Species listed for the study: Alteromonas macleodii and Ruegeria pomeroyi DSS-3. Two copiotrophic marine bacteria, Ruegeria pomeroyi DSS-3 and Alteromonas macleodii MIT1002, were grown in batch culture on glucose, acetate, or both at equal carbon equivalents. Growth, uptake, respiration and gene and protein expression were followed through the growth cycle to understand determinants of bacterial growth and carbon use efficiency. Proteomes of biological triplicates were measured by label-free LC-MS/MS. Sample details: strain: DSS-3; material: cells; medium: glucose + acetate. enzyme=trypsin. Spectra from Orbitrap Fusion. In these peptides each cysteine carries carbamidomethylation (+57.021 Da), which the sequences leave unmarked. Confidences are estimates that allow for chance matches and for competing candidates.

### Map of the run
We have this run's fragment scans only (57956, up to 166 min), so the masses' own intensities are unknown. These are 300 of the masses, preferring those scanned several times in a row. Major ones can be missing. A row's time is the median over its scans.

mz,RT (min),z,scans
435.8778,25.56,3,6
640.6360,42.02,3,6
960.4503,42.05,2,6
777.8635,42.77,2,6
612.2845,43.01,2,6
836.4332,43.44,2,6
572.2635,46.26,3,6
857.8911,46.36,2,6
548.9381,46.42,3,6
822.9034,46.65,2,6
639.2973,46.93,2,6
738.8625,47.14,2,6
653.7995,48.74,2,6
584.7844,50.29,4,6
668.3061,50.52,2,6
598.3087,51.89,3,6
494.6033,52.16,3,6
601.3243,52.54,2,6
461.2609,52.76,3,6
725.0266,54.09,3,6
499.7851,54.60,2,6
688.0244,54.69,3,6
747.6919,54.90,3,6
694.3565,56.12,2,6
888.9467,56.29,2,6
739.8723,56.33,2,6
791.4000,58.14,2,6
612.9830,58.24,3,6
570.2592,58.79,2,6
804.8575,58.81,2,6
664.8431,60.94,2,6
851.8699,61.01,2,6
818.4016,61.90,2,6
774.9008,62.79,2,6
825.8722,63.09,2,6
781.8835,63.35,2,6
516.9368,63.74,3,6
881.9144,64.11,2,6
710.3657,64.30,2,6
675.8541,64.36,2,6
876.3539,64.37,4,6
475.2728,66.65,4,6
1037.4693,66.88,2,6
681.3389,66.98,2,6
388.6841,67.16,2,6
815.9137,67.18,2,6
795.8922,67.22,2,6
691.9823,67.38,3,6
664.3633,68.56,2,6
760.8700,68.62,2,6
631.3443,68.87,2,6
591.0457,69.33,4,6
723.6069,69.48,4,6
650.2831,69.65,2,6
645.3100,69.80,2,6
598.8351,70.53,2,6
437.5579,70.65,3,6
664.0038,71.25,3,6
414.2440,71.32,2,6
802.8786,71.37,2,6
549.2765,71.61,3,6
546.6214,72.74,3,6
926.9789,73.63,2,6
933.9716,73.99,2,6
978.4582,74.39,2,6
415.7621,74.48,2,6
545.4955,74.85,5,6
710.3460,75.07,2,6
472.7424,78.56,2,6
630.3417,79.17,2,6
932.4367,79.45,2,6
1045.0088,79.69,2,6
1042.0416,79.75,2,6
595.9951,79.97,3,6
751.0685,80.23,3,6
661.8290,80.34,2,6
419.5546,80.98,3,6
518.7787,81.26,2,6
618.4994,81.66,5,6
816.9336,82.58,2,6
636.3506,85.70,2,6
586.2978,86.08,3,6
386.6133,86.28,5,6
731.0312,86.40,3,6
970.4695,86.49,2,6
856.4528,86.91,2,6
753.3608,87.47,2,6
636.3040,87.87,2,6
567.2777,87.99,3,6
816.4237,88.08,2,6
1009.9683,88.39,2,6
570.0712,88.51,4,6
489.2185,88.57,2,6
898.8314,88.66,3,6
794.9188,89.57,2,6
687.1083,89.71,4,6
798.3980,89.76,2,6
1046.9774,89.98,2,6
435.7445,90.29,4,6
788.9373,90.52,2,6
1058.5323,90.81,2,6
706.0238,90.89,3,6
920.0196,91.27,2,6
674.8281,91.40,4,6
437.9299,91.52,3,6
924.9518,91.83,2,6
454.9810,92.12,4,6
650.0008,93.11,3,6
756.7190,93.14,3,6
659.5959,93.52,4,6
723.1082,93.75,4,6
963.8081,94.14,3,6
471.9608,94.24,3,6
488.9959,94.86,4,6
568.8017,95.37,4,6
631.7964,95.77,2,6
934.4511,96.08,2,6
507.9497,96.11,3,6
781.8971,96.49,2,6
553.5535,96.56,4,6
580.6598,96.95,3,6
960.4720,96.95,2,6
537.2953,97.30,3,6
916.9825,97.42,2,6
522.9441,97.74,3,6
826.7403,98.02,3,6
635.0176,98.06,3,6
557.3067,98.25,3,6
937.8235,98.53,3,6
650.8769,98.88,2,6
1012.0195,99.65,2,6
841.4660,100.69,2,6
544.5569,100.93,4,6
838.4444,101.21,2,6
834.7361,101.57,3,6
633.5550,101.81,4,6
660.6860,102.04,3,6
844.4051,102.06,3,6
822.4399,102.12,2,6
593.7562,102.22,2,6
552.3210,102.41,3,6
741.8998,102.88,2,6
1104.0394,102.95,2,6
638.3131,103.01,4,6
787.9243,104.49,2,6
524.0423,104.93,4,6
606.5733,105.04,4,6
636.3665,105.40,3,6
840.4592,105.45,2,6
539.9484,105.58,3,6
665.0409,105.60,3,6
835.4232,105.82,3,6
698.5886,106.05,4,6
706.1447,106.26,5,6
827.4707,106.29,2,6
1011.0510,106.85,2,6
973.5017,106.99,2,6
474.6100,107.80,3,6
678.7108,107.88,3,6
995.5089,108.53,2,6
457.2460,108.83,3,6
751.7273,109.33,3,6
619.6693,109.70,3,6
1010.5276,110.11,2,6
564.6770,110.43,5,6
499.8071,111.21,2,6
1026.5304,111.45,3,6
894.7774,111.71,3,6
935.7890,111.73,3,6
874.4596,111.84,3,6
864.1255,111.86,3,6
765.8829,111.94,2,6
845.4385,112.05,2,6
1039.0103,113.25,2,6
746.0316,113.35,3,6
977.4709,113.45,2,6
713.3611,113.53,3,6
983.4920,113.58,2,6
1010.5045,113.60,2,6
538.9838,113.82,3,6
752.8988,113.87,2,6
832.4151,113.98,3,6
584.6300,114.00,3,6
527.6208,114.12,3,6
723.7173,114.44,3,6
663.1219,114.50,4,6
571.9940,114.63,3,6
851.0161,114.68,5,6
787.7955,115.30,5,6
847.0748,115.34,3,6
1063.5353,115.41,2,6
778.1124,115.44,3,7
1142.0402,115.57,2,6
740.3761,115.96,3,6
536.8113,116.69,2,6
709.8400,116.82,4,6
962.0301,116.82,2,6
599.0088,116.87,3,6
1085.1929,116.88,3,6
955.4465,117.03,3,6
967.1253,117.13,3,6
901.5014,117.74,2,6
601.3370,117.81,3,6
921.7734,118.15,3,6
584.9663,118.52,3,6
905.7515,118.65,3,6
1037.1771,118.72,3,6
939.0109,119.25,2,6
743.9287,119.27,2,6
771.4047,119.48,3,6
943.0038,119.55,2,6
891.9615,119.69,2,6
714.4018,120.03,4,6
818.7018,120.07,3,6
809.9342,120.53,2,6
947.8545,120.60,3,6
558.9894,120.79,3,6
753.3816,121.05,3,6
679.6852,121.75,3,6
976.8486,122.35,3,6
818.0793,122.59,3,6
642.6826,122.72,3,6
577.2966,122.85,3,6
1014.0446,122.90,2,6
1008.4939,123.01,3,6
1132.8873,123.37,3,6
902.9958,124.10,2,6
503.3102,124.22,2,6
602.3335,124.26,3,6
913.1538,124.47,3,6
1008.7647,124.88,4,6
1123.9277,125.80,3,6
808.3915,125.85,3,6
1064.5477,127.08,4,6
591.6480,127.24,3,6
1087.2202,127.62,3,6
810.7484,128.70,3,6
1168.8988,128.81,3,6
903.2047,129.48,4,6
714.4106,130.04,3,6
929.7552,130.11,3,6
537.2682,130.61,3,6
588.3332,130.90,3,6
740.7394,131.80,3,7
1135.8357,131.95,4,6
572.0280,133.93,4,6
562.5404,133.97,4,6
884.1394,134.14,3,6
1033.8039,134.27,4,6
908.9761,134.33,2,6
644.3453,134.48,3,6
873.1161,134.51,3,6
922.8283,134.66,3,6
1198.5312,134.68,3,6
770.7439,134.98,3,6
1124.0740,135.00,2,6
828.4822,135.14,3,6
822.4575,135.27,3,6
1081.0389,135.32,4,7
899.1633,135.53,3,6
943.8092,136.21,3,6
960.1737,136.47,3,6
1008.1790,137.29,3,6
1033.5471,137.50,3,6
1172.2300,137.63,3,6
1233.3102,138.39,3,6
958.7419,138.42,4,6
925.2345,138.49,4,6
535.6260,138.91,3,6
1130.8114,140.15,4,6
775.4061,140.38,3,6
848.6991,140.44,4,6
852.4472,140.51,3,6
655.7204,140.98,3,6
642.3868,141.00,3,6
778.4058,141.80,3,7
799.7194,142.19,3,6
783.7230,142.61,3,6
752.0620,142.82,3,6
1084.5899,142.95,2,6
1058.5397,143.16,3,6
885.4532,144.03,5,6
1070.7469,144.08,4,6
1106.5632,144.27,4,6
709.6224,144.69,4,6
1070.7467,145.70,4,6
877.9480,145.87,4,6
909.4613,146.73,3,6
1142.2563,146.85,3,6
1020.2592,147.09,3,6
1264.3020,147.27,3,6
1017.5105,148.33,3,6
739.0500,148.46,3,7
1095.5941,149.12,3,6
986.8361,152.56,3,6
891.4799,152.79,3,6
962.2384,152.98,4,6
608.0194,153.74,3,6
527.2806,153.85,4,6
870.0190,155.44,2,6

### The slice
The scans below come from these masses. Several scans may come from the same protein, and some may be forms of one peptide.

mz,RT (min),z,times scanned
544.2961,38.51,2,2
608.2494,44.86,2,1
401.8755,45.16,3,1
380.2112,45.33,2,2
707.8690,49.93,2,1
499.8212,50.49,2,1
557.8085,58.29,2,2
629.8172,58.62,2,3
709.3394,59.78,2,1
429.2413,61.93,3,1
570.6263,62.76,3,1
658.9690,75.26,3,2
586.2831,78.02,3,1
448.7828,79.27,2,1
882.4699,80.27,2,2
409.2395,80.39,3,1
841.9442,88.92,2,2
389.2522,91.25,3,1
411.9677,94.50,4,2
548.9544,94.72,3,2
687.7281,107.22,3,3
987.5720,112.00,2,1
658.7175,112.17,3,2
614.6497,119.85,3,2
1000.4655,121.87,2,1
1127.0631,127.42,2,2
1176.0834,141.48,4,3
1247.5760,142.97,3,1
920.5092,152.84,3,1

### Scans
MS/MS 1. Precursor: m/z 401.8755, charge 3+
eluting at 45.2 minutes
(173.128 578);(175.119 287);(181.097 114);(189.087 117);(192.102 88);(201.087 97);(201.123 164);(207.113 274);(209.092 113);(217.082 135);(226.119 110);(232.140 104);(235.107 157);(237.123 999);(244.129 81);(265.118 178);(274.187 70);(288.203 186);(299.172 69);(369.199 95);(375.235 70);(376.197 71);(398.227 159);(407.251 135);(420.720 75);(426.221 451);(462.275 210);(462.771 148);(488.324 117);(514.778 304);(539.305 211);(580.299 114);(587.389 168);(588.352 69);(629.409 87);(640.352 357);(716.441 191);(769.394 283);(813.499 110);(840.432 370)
Annotation:
175.12: y1 +R
232.14: y2 +G
369.20: y3 +H
426.22: y4 +G
539.31: y5 +L
640.35: y6 +T
769.39: y7 +E
840.43: y8 +A
420.72: y8++
201.12: b2 +VT
376.20: y7-H2O++
173.13: a2
Shortlist:
* VTYAETLGHGR: confident
Source protein: ParA family protein (SPO0461, Q5LW81)

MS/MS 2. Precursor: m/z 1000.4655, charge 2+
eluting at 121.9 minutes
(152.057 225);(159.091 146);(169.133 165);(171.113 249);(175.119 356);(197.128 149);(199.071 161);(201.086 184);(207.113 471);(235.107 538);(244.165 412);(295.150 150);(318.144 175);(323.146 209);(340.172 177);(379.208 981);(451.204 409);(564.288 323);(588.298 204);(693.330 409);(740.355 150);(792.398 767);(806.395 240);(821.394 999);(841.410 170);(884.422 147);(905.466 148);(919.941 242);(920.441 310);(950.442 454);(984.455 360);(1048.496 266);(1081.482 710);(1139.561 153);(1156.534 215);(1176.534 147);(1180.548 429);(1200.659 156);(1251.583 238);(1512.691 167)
Annotation: -
Shortlist: no confident match

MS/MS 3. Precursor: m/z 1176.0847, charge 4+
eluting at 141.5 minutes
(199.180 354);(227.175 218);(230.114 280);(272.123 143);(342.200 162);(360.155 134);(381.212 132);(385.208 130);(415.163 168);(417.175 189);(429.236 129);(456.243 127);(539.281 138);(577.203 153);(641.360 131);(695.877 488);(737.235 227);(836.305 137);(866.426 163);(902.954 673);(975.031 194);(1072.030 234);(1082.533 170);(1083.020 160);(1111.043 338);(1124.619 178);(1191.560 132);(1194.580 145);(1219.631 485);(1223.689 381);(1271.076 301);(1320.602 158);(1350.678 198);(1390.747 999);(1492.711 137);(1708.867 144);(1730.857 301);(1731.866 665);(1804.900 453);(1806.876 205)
Annotation: -
Shortlist: no reliable match

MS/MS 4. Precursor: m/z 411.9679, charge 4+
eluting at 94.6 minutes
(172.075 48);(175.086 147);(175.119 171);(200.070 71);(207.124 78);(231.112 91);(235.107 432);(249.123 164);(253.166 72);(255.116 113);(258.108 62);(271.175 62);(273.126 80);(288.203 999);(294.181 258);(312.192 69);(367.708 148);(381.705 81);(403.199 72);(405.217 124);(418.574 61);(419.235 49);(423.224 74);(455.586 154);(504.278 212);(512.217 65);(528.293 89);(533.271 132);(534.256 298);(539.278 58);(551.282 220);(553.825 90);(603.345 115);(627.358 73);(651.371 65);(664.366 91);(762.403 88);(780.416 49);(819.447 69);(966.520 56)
Annotation:
175.12: y1 +R
288.20: y2 +L
504.28: y4 +TD
603.35: y5 +V
419.24: y7++ +PH
553.83: y9++ +LR
627.36: y10++ +F
418.57: y10+++
271.18: y2-NH3
819.45: y7-H2O
235.11: a2
Shortlist:
* DFEFLRPHVTDLR: confident
Source protein: Hydrolase, alpha/beta fold family (SPOA0436, Q5LKE5)

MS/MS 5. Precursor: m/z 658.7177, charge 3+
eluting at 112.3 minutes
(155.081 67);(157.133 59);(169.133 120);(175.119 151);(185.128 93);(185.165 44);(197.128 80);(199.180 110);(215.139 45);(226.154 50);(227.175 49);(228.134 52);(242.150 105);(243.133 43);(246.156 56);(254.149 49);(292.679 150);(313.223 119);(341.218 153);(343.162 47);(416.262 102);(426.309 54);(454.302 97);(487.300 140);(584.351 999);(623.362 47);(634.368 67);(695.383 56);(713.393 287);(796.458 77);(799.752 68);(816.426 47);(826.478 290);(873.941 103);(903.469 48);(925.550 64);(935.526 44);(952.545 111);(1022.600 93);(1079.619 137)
Annotation:
175.12: y1 +R
246.16: y2 +A
416.26: y4 +GI
487.30: y5 +A
584.35: y6 +P
292.68: y6++
713.39: y7 +E
826.48: y8 +I
925.55: y9 +V
1022.60: y10 +P
1079.62: y11 +G
185.13: b2 +LA
242.15: b3 +G
341.22: b4 +V
454.30: b5 +I
796.46: b8 +LND
952.55: b10 +VG
695.38: y7-H2O
935.53: b10-NH3
157.13: a2
313.22: a4
426.31: a5
155.08: int GP
169.13: int PV-CO
197.13: int PV
199.18: int IL-CO
215.14: int IE-CO
227.18: int IL
228.13: int LN
243.13: int IE
254.15: int VGP
343.16: int LND
Shortlist:
* LAGVILNDVGPVIEPAGIAR: confident
Source protein: Hydrolase, alpha/beta fold family (SPOA0436, Q5LKE5)

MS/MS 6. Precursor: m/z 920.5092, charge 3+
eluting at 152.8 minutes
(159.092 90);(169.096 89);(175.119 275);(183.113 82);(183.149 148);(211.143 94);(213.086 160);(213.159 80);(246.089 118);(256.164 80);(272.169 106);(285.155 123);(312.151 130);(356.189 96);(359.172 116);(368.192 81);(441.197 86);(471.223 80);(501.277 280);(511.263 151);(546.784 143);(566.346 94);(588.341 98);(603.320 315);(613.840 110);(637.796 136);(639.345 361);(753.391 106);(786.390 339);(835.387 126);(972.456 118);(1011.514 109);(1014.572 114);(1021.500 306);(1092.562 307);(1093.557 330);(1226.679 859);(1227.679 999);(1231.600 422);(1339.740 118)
Annotation: -
Shortlist: none found

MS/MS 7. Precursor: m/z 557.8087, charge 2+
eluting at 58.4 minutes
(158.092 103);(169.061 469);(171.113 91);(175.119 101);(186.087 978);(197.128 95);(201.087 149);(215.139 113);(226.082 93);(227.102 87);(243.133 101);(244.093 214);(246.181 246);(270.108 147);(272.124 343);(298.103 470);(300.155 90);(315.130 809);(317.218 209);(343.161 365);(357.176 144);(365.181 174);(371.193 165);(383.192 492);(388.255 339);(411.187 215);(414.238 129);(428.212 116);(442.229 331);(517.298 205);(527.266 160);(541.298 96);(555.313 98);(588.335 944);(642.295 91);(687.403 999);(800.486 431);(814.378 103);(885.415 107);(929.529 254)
Annotation:
246.18: y2 +VK
317.22: y3 +A
388.26: y4 +A
517.30: y5 +E
588.34: y6 +A
687.40: y7 +V
800.49: y8 +L
929.53: y9 +E
186.09: b2 +AN
315.13: b3 +E
428.21: b4 +L
169.06: b2-NH3
298.10: b3-NH3
411.19: b4-NH3
158.09: a2
171.11: int VA
201.09: int AE
215.14: int EL-CO
226.08: int NE-H2O
243.13: int EL
244.09: int NE
272.12: int AEA
300.16: int VAE
343.16: int AEAA
357.18: int NEL
371.19: int VAEA
Shortlist:
* ANELVAEAAVK: confident
Source protein: Efflux transporter, RND family, MFP subunit (SPO1398, Q5LTL6)
Probable second peptide in the scan: ATLPEGTLATADSGAHR [z=3] - y1 175.12, y5 527.27, y6 642.30, y8 814.38, y9 885.42

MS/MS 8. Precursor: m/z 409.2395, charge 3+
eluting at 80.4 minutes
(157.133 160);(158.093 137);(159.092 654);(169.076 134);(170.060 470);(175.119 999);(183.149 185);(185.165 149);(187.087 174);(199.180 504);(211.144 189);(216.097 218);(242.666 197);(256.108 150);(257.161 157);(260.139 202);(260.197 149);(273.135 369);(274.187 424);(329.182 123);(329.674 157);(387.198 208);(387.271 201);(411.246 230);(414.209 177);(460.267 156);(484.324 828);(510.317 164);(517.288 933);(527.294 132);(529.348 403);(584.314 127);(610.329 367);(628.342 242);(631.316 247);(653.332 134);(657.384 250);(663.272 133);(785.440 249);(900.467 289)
Annotation:
175.12: y1 +R
274.19: y2 +V
411.25: y3 +H
510.32: y4 +V
657.38: y5 +F
785.44: y7 +GA
900.47: y8 +D
158.09: y1-NH3
257.16: y2-NH3
199.18: a2
Shortlist:
* LIVDGAFVHVR: confident
Source protein: Efflux transporter, RND family, MFP subunit (SPO1398, Q5LTL6)
Probable second peptide in the scan: ARDAITLPLVR [z=3] - y3 387.27, b4 414.21, y4 484.32, b5 527.29, b6 628.34

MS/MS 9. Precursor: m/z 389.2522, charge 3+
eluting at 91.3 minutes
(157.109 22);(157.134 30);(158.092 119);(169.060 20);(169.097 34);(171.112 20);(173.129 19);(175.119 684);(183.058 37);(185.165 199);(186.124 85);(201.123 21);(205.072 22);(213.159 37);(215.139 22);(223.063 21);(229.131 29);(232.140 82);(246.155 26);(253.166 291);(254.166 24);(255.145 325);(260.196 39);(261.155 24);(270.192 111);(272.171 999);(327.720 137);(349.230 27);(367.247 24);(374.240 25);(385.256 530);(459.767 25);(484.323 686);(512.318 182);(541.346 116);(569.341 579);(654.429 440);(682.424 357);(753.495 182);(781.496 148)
Annotation:
175.12: y1 +R
272.17: y2 +P
385.26: y3 +I
484.32: y4 +V
654.43: y6 +GL
327.72: y6++
270.19: b2 +LR
512.32: b4 +LE
569.34: b5 +G
682.42: b6 +L
781.50: b7 +V
157.11: y1-H2O
158.09: y1-NH3
255.15: y2-NH3
367.25: y3-H2O
253.17: b2-NH3
541.35: a5
753.50: a7
171.11: int GL
185.17: int LV-CO
213.16: int LV
Shortlist:
* LRLEGLVIPR: confident
Source protein: Transcriptional regulator SoxR (SPO0989, Q5LUR4)

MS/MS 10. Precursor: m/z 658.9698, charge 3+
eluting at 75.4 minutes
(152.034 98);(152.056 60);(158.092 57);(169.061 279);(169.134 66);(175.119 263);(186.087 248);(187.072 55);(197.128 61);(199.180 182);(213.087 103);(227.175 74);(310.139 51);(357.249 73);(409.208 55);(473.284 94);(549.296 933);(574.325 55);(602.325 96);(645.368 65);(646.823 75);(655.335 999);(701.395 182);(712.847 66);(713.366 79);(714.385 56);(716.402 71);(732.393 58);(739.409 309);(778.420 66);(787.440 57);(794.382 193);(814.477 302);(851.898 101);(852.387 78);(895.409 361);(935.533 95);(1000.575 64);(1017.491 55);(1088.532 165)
Annotation:
175.12: y1 +R
778.42: y6
549.30: y8++ +YR
655.34: y10++ +PD
712.85: y11++ +D
794.38: y12++ +Y
851.90: y13++ +D
895.41: y14++ +S
186.09: b2 +GQ
646.82: y10-NH3++
169.06: b2-NH3
158.09: a2
213.09: int DP
Shortlist:
* GQSDYDPDYRNYNVLR: confident
Source protein: Hydrolase, alpha/beta fold family (SPOA0436, Q5LKE5)
Probable second peptide in the scan: LIADDAAALSGAAR [z=2] - b2 227.18, y7 645.37, y8 716.40, y9 787.44, y11 1017.49, y12 1088.53

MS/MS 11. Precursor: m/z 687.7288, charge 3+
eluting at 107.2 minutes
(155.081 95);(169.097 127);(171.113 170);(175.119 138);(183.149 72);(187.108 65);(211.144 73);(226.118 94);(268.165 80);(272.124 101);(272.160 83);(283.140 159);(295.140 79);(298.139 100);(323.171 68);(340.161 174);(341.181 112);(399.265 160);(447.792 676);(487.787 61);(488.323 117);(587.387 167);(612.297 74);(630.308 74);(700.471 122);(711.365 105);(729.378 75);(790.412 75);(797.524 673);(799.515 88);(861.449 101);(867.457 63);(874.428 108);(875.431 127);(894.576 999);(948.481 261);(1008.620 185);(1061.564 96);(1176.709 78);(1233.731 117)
Annotation:
175.12: y1 +R
488.32: y4 +TLV
587.39: y5 +V
700.47: y6 +L
797.52: y7 +P
399.27: y7++
894.58: y8 +P
447.79: y8++
1008.62: y9 +N
1176.71: y11 +PA
1233.73: y12 +G
171.11: b2 +VA
272.16: b3 +T
630.31: b7
729.38: b8 +V
341.18: b4-H2O
612.30: b7-H2O
711.37: b8-H2O
867.46: b10-H2O
155.08: int GP
169.10: int PA
183.15: int PL-CO
187.11: int SV
211.14: int PL
226.12: int GPA
272.12: int VGD
283.14: int PAN
340.16: int GPAN
Shortlist:
* VATSVGDVVGPANPPLVTLVR: confident
Source protein: Efflux transporter, RND family, MFP subunit (SPO1398, Q5LTL6)

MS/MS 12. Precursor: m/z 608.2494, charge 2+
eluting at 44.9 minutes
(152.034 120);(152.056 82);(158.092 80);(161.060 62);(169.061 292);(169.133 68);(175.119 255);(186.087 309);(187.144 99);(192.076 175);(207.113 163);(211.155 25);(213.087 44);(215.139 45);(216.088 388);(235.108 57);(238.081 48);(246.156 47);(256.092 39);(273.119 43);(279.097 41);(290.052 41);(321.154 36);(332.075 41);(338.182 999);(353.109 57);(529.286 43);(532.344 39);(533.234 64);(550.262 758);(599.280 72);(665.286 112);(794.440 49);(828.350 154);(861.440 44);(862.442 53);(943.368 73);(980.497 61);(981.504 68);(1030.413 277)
Annotation:
175.12: y1 +R
338.18: y2 +Y
550.26: y4 +PD
665.29: y5 +D
828.35: y6 +Y
1030.41: y8 +SD
186.09: b2 +GQ
273.12: b3 +S
321.15: y2-NH3
533.23: y4-NH3
169.06: b2-NH3
256.09: b3-NH3
158.09: a2
213.09: int DP
279.10: int DY
Shortlist:
* GQSDYDPDYR: confident
Source protein: Hydrolase, alpha/beta fold family (SPOA0436, Q5LKE5)

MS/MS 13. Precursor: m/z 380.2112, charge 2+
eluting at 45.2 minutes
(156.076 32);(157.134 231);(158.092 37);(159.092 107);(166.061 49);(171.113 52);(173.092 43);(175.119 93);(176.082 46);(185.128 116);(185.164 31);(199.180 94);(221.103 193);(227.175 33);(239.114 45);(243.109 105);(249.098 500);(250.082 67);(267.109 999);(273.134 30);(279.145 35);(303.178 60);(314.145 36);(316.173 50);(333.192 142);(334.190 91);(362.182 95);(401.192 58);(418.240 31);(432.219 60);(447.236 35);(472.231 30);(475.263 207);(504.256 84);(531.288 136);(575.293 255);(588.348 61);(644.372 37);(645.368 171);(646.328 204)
Annotation:
333.19: y2 +WK
447.24: y3 +N
504.26: y4 +G
575.29: y5 +A
646.33: y6 +A
185.13: b2 +LA
157.13: a2
243.11: int AGN
314.15: int AAGN
159.09: imm. W
Shortlist:
* LAAGNWK: fairly confident

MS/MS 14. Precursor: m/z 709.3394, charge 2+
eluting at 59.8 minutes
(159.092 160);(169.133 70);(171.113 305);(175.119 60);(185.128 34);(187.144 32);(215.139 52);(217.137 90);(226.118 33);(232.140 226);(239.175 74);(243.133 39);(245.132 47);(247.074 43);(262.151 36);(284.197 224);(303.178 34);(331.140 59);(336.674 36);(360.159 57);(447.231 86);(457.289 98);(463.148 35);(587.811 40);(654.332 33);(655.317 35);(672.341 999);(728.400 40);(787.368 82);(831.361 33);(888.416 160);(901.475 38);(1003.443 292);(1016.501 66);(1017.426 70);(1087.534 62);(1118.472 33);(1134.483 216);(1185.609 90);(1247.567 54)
Annotation:
175.12: y1 +R
232.14: y2 +G
303.18: y3 +A
447.23: y5 +GS
672.34: y7 +PQ
336.67: y7++
787.37: y8 +D
888.42: y9 +T
1003.44: y10 +D
1134.48: y11 +M
1247.57: y12 +L
171.11: b2 +VA
284.20: b3 +L
654.33: y7-H2O
655.32: y7-NH3
185.13: int AL
217.14: int LM-CO
226.12: int PQ
245.13: int LM
247.07: int MD
360.16: int LMD
463.15: int MDTD
Shortlist:
* VALMDTDPQGSAGR: confident
Source protein: ParA family protein (SPO0461, Q5LW81)

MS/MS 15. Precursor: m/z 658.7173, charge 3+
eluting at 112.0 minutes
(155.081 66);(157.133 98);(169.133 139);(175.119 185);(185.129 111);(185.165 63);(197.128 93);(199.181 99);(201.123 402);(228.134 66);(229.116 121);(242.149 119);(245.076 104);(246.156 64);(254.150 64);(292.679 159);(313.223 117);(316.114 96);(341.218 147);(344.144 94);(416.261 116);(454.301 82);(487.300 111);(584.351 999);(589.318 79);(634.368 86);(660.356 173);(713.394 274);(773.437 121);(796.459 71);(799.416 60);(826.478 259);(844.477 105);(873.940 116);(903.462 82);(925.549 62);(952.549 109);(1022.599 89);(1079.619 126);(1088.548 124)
The same precursor as scan 5 and at about the same time. The peaks in common include scan 5's y5, y6, y6++, y7, y8, y9, y10 and y11.
Annotation:
175.12: y1 +R
246.16: y2 +A
416.26: y4 +GI
487.30: y5 +A
584.35: y6 +P
292.68: y6++
713.39: y7 +E
826.48: y8 +I
925.55: y9 +V
1022.60: y10 +P
1079.62: y11 +G
185.13: b2 +LA
242.15: b3 +G
341.22: b4 +V
454.30: b5 +I
796.46: b8 +LND
952.55: b10 +VG
157.13: a2
313.22: a4
155.08: int GP
169.13: int PV-CO
197.13: int PV
228.13: int LN
254.15: int VGP
Shortlist:
* LAGVILNDVGPVIEPAGIAR: confident
Source protein: Hydrolase, alpha/beta fold family (SPOA0436, Q5LKE5)

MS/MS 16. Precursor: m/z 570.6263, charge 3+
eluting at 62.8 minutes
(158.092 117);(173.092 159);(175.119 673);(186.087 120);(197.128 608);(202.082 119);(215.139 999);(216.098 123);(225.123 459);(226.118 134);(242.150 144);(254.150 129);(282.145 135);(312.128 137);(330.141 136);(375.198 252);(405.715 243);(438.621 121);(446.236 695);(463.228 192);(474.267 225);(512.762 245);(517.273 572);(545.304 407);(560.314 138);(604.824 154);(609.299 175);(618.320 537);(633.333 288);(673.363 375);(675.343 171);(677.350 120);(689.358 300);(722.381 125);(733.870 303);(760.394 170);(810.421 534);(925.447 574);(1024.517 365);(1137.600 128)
Annotation:
175.12: y1 +R
474.27: y4 +GLE
545.30: y5 +A
673.36: y6 +Q
810.42: y7 +H
405.72: y7++
925.45: y8 +D
463.23: y8++
1024.52: y9 +V
512.76: y9++
1137.60: y10 +L
604.82: y11++ +A
633.33: y12++ +G
733.87: y15++ +GGS
158.09: y1-NH3
225.12: b2-H2O
282.15: b3-H2O
609.30: b13-H2O++
215.14: a2
202.08: int GGS
216.10: int SGA
242.15: int GAL
Shortlist:
* ELGGSGALVDHQAGLER at M+1: fairly confident
Source protein: L-ornithine N(alpha)-acyltransferase (SPO1980, Q5LRZ0)

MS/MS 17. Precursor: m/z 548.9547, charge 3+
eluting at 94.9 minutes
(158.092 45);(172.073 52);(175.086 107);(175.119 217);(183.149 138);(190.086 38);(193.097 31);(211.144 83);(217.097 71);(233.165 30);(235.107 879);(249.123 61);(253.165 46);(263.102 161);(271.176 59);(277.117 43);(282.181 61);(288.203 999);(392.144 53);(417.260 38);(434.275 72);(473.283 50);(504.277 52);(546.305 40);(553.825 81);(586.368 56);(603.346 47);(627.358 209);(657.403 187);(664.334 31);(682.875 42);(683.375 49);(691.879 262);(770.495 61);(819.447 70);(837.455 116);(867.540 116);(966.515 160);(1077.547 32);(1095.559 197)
The same neutral mass as scan 4, in a different charge state and at about the same time. Recurring here: scan 4's y1, y2, y4, y5, y9++ and y10++.
Annotation:
175.12: y1 +R
288.20: y2 +L
504.28: y4 +TD
603.35: y5 +V
837.46: y7 +PH
553.83: y9++ +LR
627.36: y10++ +F
691.88: y11++ +E
263.10: b2 +DF
392.14: b3 +E
158.09: y1-NH3
271.18: y2-NH3
819.45: y7-H2O
682.88: y11-H2O++
235.11: a2
249.12: int FE-CO
277.12: int FE
417.26: int FLR
546.31: int EFLR
683.38: y11-H2O++ M+1
Shortlist:
* DFEFLRPHVTDLR: confident
Source protein: Hydrolase, alpha/beta fold family (SPOA0436, Q5LKE5)
Probable second peptide in the scan: AGVPLALLNAR [z=2] - y4 473.28, y5 586.37, y6 657.40, y8 867.54

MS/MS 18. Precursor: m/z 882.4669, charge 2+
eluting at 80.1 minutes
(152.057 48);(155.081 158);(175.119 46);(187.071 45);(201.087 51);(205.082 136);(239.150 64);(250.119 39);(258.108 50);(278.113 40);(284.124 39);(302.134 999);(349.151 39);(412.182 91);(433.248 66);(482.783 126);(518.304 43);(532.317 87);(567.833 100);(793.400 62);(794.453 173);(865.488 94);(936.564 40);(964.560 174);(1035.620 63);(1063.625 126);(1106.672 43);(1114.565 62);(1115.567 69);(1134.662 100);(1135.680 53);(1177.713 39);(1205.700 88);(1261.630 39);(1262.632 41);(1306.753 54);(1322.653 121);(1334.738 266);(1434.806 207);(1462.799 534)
Annotation:
205.08: y2 +GE
302.13: y3 +P
794.45: b8
865.49: b9 +A
433.25: b9++
964.56: b10 +V
482.78: b10++
1063.63: b11 +V
532.32: b11++
1134.66: b12 +A
567.83: b12++
1205.70: b13 +A
1334.74: b14 +E
1462.80: b15 +Q
187.07: y2-H2O
284.12: y3-H2O
412.18: y4-H2O
239.15: b2-NH3
936.56: a10
1106.67: a12
1306.75: a14
1434.81: a15
155.08: int PG
201.09: int AE
258.11: int EQ
Shortlist:
* VRPGVAVDAVVAAEQPGE: confident
Source protein: Efflux transporter, RND family, MFP subunit (SPO1398, Q5LTL6)

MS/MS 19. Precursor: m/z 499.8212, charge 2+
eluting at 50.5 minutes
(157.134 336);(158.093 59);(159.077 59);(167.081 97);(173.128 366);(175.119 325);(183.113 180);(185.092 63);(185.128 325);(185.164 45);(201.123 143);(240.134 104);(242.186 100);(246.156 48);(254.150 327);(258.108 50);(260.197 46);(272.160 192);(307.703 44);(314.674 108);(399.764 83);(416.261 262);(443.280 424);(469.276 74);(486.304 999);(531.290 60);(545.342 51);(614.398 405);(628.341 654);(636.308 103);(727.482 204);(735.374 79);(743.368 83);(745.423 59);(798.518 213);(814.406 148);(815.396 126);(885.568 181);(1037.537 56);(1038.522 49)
Annotation:
175.12: y1 +R
486.30: y4 +PTL
614.40: y5 +K
307.70: y5++
727.48: y6 +L
798.52: y7 +A
399.76: y7++
443.28: y8++ +S
201.12: b2 +IS
272.16: b3 +A
158.09: y1-NH3
469.28: y4-NH3
183.11: b2-H2O
254.15: b3-H2O
173.13: a2
159.08: int SA
242.19: int LK
Shortlist:
* ISALKPTLR: confident
Source protein: Efflux transporter, RND family, MFP subunit (SPO1398, Q5LTL6)
Probable second peptide in the scan: LAADPDGIAR [z=2] - b2 185.13, y2 246.16, y4 416.26, y5 531.29, y6 628.34, y7 743.37, y8 814.41

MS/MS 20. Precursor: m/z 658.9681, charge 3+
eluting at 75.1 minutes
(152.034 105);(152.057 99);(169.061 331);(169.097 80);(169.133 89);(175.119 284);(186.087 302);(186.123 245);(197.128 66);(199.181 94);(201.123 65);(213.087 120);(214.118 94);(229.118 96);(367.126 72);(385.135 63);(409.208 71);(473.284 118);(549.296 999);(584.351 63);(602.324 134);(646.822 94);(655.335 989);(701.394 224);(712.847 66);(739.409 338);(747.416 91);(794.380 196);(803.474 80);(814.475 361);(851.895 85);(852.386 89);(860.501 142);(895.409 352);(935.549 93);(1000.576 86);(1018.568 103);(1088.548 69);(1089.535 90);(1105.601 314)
Same precursor as scan 10 and at about the same time. Shared peaks include scan 10's b2, y1, y8++, y10++, y11++, y12++, y13++ and y14++.
Annotation:
175.12: y1 +R
549.30: y8++
655.34: y10++ +PD
712.85: y11++ +D
794.38: y12++ +Y
851.90: y13++ +D
895.41: y14++ +S
186.09: b2 +GQ
646.82: y10-NH3++
169.06: b2-NH3
186.12: int NV-CO
213.09: int DP
214.12: int NV
Shortlist:
* GQSDYDPDYRNYNVLR: fairly confident
Source protein: Hydrolase, alpha/beta fold family (SPOA0436, Q5LKE5)

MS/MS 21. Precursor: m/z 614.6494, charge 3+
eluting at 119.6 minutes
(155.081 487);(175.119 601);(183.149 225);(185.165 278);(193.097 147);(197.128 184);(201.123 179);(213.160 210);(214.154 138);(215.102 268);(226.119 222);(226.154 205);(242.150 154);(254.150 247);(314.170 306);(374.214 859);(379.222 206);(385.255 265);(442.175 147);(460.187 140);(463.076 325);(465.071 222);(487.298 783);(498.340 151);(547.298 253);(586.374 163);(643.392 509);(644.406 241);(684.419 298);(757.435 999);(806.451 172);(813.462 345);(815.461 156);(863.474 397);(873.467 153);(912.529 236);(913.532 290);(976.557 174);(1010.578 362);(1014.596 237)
Annotation:
175.12: y1 +R
547.30: y4 +SVW
757.44: y6 +PL
379.22: y6++
913.53: y8 +GV
1010.58: y9 +P
460.19: b4
442.18: b4-H2O
254.15: int PGV
Shortlist:
* QAMEPQFPGVPLSVWR: fairly confident
Source protein: Hydrolase, alpha/beta fold family (SPOA0436, Q5LKE5)

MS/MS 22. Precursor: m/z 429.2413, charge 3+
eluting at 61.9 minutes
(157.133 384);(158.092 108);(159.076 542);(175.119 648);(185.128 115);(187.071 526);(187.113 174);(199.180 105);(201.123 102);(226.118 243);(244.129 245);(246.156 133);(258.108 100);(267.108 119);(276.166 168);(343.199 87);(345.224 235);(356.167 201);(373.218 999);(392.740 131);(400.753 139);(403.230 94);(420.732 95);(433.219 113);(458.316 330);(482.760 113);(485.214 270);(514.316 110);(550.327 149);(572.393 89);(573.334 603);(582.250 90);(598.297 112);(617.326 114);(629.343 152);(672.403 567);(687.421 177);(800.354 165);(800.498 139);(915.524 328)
Annotation:
175.12: y1 +R
246.16: y2 +A
345.22: y3 +V
573.33: y5 +DI
672.40: y6 +V
800.50: y7 +K
400.75: y7++
915.52: y8 +D
550.33: y10++ +AI
187.07: b2 +GE
258.11: b3 +A
158.09: y1-NH3
159.08: a2
157.13: int AI-CO
185.13: int AI
244.13: int DK
343.20: int DKV
Shortlist:
* GEAIDKVDIVAR: confident
Source protein: Efflux transporter, RND family, MFP subunit (SPO1398, Q5LTL6)
Probable second peptide in the scan: AFHEISDIPTR [z=3] - y2 276.17, y3 373.22, b4 485.21, b5 598.30, b7 800.35

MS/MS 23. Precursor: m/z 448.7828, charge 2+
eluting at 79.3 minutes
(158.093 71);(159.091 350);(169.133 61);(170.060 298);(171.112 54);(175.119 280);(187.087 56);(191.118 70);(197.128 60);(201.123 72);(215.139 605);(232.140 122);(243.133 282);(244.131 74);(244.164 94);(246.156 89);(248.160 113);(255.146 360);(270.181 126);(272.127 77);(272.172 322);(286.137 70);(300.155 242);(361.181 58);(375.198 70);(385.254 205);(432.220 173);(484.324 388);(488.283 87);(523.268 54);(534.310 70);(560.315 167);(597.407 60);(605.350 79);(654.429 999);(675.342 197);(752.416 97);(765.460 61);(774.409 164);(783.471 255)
Against scan 9, this peptide measures about 269.18 Da lighter. Shared peaks include that scan's y1, y2, y3, y4 and y6. Moved by the same mass: that scan's b4 to 243.13 (b2 here), b5 to 300.16 (b3 here).
Annotation:
175.12: y1 +R
272.17: y2 +P
385.25: y3 +I
484.32: y4 +V
597.41: y5 +L
654.43: y6 +G
783.47: y7 +E
243.13: b2 +LE
300.16: b3 +G
158.09: y1-NH3
255.15: y2-NH3
765.46: y7-H2O
215.14: a2
171.11: int GL
270.18: int GLV
Shortlist:
* LEGLVIPR: confident
Source protein: Transcriptional regulator SoxR (SPO0989, Q5LUR4)
Probable second peptide in the scan: WLDGVVDKAEGR [z=3] - y2 232.14, y3 361.18, y4 432.22, y5 560.32, y6 675.34, y7 774.41

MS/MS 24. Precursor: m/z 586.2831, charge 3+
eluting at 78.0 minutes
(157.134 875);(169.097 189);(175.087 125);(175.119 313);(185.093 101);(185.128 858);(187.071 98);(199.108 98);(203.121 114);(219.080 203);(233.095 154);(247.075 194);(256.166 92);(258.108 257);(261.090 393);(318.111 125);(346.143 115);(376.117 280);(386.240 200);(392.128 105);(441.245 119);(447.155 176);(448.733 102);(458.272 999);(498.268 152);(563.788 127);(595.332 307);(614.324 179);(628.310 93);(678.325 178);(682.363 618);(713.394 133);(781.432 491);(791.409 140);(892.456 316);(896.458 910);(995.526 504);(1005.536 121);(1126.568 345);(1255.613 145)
Annotation:
175.12: y1 +R
458.27: y4 +PSV
595.33: y5 +H
682.36: y6 +S
781.43: y7 +V
896.46: y8 +D
448.73: y8++
995.53: y9 +V
498.27: y9++
1126.57: y10 +M
563.79: y10++
1255.61: y11 +E
628.31: y11++
185.13: b2 +LA
256.17: b3 +A
441.25: y4-NH3
157.13: a2
185.09: int PS
187.07: int AD
219.08: int DM-CO
233.10: int ME-CO
247.08: int DM
258.11: int AAD
261.09: int ME
318.11: int ADM
346.14: int MVD
376.12: int DME
392.13: int MEM
447.16: int ADME
Shortlist:
* LAADMEMVDVSHPSVR: confident
Source protein: TrkA domain protein (SPO2952, Q5LP96)

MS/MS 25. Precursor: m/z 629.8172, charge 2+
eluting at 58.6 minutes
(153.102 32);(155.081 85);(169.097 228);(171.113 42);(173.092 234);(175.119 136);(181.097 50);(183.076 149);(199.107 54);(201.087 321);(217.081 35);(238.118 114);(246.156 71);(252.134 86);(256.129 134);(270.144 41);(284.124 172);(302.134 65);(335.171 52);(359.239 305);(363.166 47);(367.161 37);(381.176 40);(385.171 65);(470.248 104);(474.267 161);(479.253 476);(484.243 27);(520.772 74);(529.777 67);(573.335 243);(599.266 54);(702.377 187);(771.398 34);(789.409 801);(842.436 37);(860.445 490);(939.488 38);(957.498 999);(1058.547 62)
Annotation:
175.12: y1 +R
246.16: y2 +A
359.24: y3 +I
474.27: y4 +D
573.34: y5 +V
702.38: y6 +E
789.41: y7 +S
860.45: y8 +A
957.50: y9 +P
479.25: y9++
1058.55: y10 +T
529.78: y10++
201.09: b2 +EA
302.13: b3 +T
771.40: y7-H2O
842.44: y8-H2O
939.49: y9-H2O
470.25: y9-H2O++
520.77: y10-H2O++
183.08: b2-H2O
284.12: b3-H2O
381.18: b4-H2O
173.09: a2
169.10: int PA
171.11: int TP-CO
181.10: int TP-H2O
199.11: int TP
217.08: int SE
238.12: int PAS-H2O
252.13: int ATP-H2O
256.13: int PAS
270.14: int ATP
385.17: int PASE
484.24: int PASEV
599.27: int PASEVD
Shortlist:
* EATPASEVDIAR: confident
Source protein: Efflux transporter, RND family, MFP subunit (SPO1398, Q5LTL6)

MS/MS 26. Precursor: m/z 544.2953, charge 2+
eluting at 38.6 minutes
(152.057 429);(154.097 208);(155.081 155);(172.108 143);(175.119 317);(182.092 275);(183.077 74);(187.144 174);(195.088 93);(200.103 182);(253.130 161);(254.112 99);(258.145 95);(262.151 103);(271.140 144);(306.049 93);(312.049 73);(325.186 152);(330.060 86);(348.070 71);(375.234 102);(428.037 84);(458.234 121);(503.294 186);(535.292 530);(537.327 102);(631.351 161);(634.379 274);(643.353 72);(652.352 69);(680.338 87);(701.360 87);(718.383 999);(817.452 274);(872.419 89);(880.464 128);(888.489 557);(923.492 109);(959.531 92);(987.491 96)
Annotation:
175.12: y1 +R
262.15: y2 +S
375.23: y3 +L
503.29: y4 +Q
631.35: y5 +Q
718.38: y6 +S
817.45: y7 +V
888.49: y8 +A
959.53: y9 +A
200.10: b2 +QA
271.14: b3 +A
701.36: y6-NH3
182.09: b2-H2O
183.08: b2-NH3
253.13: b3-H2O
254.11: b3-NH3
172.11: a2
535.29: parent-H2O++
258.15: int AVS
Shortlist:
* QAAVSQQLSR: confident
Source protein: Transcriptional regulator SoxR (SPO0989, Q5LUR4)

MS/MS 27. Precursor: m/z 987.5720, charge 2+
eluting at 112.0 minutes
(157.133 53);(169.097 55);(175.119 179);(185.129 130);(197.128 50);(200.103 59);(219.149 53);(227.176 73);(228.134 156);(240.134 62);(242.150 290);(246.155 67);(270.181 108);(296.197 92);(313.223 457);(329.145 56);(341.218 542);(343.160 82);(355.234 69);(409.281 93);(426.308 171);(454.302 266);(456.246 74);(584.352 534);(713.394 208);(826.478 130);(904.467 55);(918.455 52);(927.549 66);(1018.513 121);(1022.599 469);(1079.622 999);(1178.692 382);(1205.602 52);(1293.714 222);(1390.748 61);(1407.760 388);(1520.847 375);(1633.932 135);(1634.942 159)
The same neutral mass as scan 15, in a different charge state and at about the same time. The peaks in common include that scan's b5, y1, y2, y6, y7, y8, y10 and y11.
Annotation:
175.12: y1 +R
246.16: y2 +A
584.35: y6
713.39: y7 +E
826.48: y8 +I
1022.60: y10 +PV
1079.62: y11 +G
1178.69: y12 +V
1293.71: y13 +D
1407.76: y14 +N
1520.85: y15 +L
1633.93: y16 +I
185.13: b2 +LA
242.15: b3 +G
341.22: b4 +V
454.30: b5 +I
157.13: a2
313.22: a4
426.31: a5
169.10: int PA
197.13: int PV
227.18: int IL
228.13: int LN
270.18: int GVI
329.15: int NDV
343.16: int LND
456.25: int ILND
1634.94: y16 M+1
Shortlist:
* LAGVILNDVGPVIEPAGIAR: confident
Source protein: Hydrolase, alpha/beta fold family (SPOA0436, Q5LKE5)

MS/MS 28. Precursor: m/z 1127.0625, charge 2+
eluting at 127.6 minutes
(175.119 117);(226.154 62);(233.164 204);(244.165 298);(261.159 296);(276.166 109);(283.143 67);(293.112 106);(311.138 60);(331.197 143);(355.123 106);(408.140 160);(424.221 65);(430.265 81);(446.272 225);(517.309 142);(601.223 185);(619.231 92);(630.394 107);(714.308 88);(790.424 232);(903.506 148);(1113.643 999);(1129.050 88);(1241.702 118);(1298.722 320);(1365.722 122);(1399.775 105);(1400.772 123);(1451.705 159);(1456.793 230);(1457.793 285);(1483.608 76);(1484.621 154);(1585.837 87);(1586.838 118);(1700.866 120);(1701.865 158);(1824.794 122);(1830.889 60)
Annotation:
175.12: y1 +R
276.17: y2 +T
446.27: y4 +GL
517.31: y5 +A
630.39: y6 +L
790.42: y7 +C
903.51: y8 +L
1113.64: y10 +PL
1241.70: y11 +Q
1298.72: y12 +G
1399.78: y13 +T
1456.79: y14 +G
1585.84: y15 +E
1700.87: y16 +D
261.16: b2 +LF
424.22: b3 +Y
233.16: a2
283.14: int FY-CO
293.11: int YE
311.14: int FY
408.14: int YED
1400.77: y13 M+1
1457.79: y14 M+1
1586.84: y15 M+1
1701.87: y16 M+1
Shortlist:
* LFYEDEGTGQPLLCLAGLTR: confident
Source protein: Hydrolase, alpha/beta fold family (SPOA0436, Q5LKE5)

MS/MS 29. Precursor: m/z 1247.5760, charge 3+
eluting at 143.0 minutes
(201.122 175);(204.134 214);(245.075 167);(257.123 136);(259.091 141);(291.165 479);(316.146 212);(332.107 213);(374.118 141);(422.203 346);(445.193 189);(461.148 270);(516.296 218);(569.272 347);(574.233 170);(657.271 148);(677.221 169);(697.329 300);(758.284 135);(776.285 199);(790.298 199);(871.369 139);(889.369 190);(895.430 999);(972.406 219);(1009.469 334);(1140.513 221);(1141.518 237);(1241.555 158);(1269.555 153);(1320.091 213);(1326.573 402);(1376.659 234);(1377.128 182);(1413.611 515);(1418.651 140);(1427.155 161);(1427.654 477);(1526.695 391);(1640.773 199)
Annotation: -
Shortlist: no reliable match

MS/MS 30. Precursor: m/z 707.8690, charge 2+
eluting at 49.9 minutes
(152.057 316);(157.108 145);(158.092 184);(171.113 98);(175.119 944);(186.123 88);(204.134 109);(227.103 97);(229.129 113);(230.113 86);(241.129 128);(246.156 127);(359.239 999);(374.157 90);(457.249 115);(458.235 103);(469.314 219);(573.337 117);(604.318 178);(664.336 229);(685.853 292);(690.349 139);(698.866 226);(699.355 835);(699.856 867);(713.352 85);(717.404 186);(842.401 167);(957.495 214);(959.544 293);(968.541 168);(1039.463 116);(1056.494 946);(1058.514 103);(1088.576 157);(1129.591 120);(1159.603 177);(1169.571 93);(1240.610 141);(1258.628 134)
Against scan 25, the neutral mass is about 156.10 Da heavier. The peaks in common include scan 25's y1, y2, y3, y5 and y9. Shifted by that mass: that scan's b3 to 458.24 (b4 here).
Annotation:
175.12: y1 +R
246.16: y2 +A
359.24: y3 +I
573.34: y5 +VD
957.50: y9
1129.59: y11 +AT
1258.63: y12 +E
458.24: b4
713.35: b7 +PAS
842.40: b8 +E
1056.49: b10 +VD
1169.57: b11 +I
1240.61: b12 +A
157.11: y1-H2O
158.09: y1-NH3
229.13: y2-NH3
1039.46: b10-NH3
698.87: parent-H2O++
699.36: parent-NH3++
699.86: parent-NH3++ M+1
Shortlist:
* REATPASEVDIAR: confident
Source protein: Efflux transporter, RND family, MFP subunit (SPO1398, Q5LTL6)
Probable second peptide in the scan: QEAEGGKLFANPR [z=2] - y4 457.25, y5 604.32, y6 717.40, y9 959.54

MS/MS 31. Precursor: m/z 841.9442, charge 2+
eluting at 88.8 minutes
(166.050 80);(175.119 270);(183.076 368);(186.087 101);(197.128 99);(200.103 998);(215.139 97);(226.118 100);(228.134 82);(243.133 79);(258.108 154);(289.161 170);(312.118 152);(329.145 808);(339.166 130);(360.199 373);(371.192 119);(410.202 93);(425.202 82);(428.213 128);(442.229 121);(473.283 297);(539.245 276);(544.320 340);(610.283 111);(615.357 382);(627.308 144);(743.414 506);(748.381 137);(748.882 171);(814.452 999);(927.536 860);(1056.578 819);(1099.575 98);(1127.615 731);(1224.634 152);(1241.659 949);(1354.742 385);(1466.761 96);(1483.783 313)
Annotation:
175.12: y1 +R
289.16: y2 +N
360.20: y3 +A
473.28: y4 +L
544.32: y5 +A
615.36: y6 +A
743.41: y7 +Q
814.45: y8 +A
927.54: y9 +L
1056.58: y10 +E
1127.62: y11 +A
1241.66: y12 +N
1354.74: y13 +L
1483.78: y14 +E
200.10: b2 +AQ
329.15: b3 +E
442.23: b4 +L
627.31: b6 +NA
1224.63: y12-NH3
1466.76: y14-NH3
183.08: b2-NH3
312.12: b3-NH3
425.20: b4-NH3
539.25: b5-NH3
610.28: b6-NH3
186.09: int NA
215.14: int EL-CO
228.13: int LN
243.13: int EL
258.11: int QE
371.19: int QEL
428.21: int ELNA
Shortlist:
* AQELNAELAQAALANR: confident
Source protein: ParA family protein (SPO0461, Q5LW81)

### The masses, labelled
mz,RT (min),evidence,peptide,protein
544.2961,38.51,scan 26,QAAVSQQLSR,Transcriptional regulator SoxR (Q5LUR4)
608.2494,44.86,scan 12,GQSDYDPDYR,"Hydrolase, alpha/beta fold family (Q5LKE5)"
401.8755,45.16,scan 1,VTYAETLGHGR,ParA family protein (Q5LW81)
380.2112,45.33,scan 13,LAAGNWK,-
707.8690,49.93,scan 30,REATPASEVDIAR,"Efflux transporter, RND family, MFP subunit (Q5LTL6)"
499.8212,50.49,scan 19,ISALKPTLR,"Efflux transporter, RND family, MFP subunit (Q5LTL6)"
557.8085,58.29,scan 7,ANELVAEAAVK,"Efflux transporter, RND family, MFP subunit (Q5LTL6)"
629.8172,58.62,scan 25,EATPASEVDIAR,"Efflux transporter, RND family, MFP subunit (Q5LTL6)"
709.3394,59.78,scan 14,VALMDTDPQGSAGR,ParA family protein (Q5LW81)
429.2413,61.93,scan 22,GEAIDKVDIVAR,"Efflux transporter, RND family, MFP subunit (Q5LTL6)"
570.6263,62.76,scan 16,ELGGSGALVDHQAGLER at M+1,L-ornithine N(alpha)-acyltransferase (Q5LRZ0)
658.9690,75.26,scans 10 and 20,GQSDYDPDYRNYNVLR,"Hydrolase, alpha/beta fold family (Q5LKE5)"
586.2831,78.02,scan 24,LAADMEMVDVSHPSVR,TrkA domain protein (Q5LP96)
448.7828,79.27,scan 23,LEGLVIPR,Transcriptional regulator SoxR (Q5LUR4)
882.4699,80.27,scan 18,VRPGVAVDAVVAAEQPGE,"Efflux transporter, RND family, MFP subunit (Q5LTL6)"
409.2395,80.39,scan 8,LIVDGAFVHVR,"Efflux transporter, RND family, MFP subunit (Q5LTL6)"
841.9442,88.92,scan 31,AQELNAELAQAALANR,ParA family protein (Q5LW81)
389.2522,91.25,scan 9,LRLEGLVIPR,Transcriptional regulator SoxR (Q5LUR4)
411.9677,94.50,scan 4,DFEFLRPHVTDLR,"Hydrolase, alpha/beta fold family (Q5LKE5)"
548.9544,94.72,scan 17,DFEFLRPHVTDLR,"Hydrolase, alpha/beta fold family (Q5LKE5)"
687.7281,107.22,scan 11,VATSVGDVVGPANPPLVTLVR,"Efflux transporter, RND family, MFP subunit (Q5LTL6)"
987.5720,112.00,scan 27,LAGVILNDVGPVIEPAGIAR,"Hydrolase, alpha/beta fold family (Q5LKE5)"
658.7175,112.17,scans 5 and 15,LAGVILNDVGPVIEPAGIAR,"Hydrolase, alpha/beta fold family (Q5LKE5)"
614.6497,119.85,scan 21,QAMEPQFPGVPLSVWR,"Hydrolase, alpha/beta fold family (Q5LKE5)"
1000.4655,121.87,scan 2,unassigned,-
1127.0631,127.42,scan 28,LFYEDEGTGQPLLCLAGLTR,"Hydrolase, alpha/beta fold family (Q5LKE5)"
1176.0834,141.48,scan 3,unassigned,-
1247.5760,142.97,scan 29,unassigned,-
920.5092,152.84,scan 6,unassigned,-

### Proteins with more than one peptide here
- Scans 1, 14 and 31: 3 peptides of ParA family protein (SPO0461, Q5LW81). These scans cover residues 34-47 and 156-182 of its 209 residues.
- Scans 4, 5, 10, 12, 15, 17, 20, 21, 27 and 28: 6 peptides of Hydrolase, alpha/beta fold family (SPOA0436, Q5LKE5). These scans cover residues 12-31, 35-47, 57-72, 112-131 and 154-169 of its 275 residues.
- Scans 7, 8, 11, 18, 19, 22, 25 and 30: 8 peptides of Efflux transporter, RND family, MFP subunit (SPO1398, Q5LTL6). These scans cover residues 95-106, 170-193, 222-242, 322-341 and 402-419 of its 419 residues.
- Scans 9, 23 and 26: 3 peptides of Transcriptional regulator SoxR (SPO0989, Q5LUR4). These scans cover residues 79-98 of its 128 residues.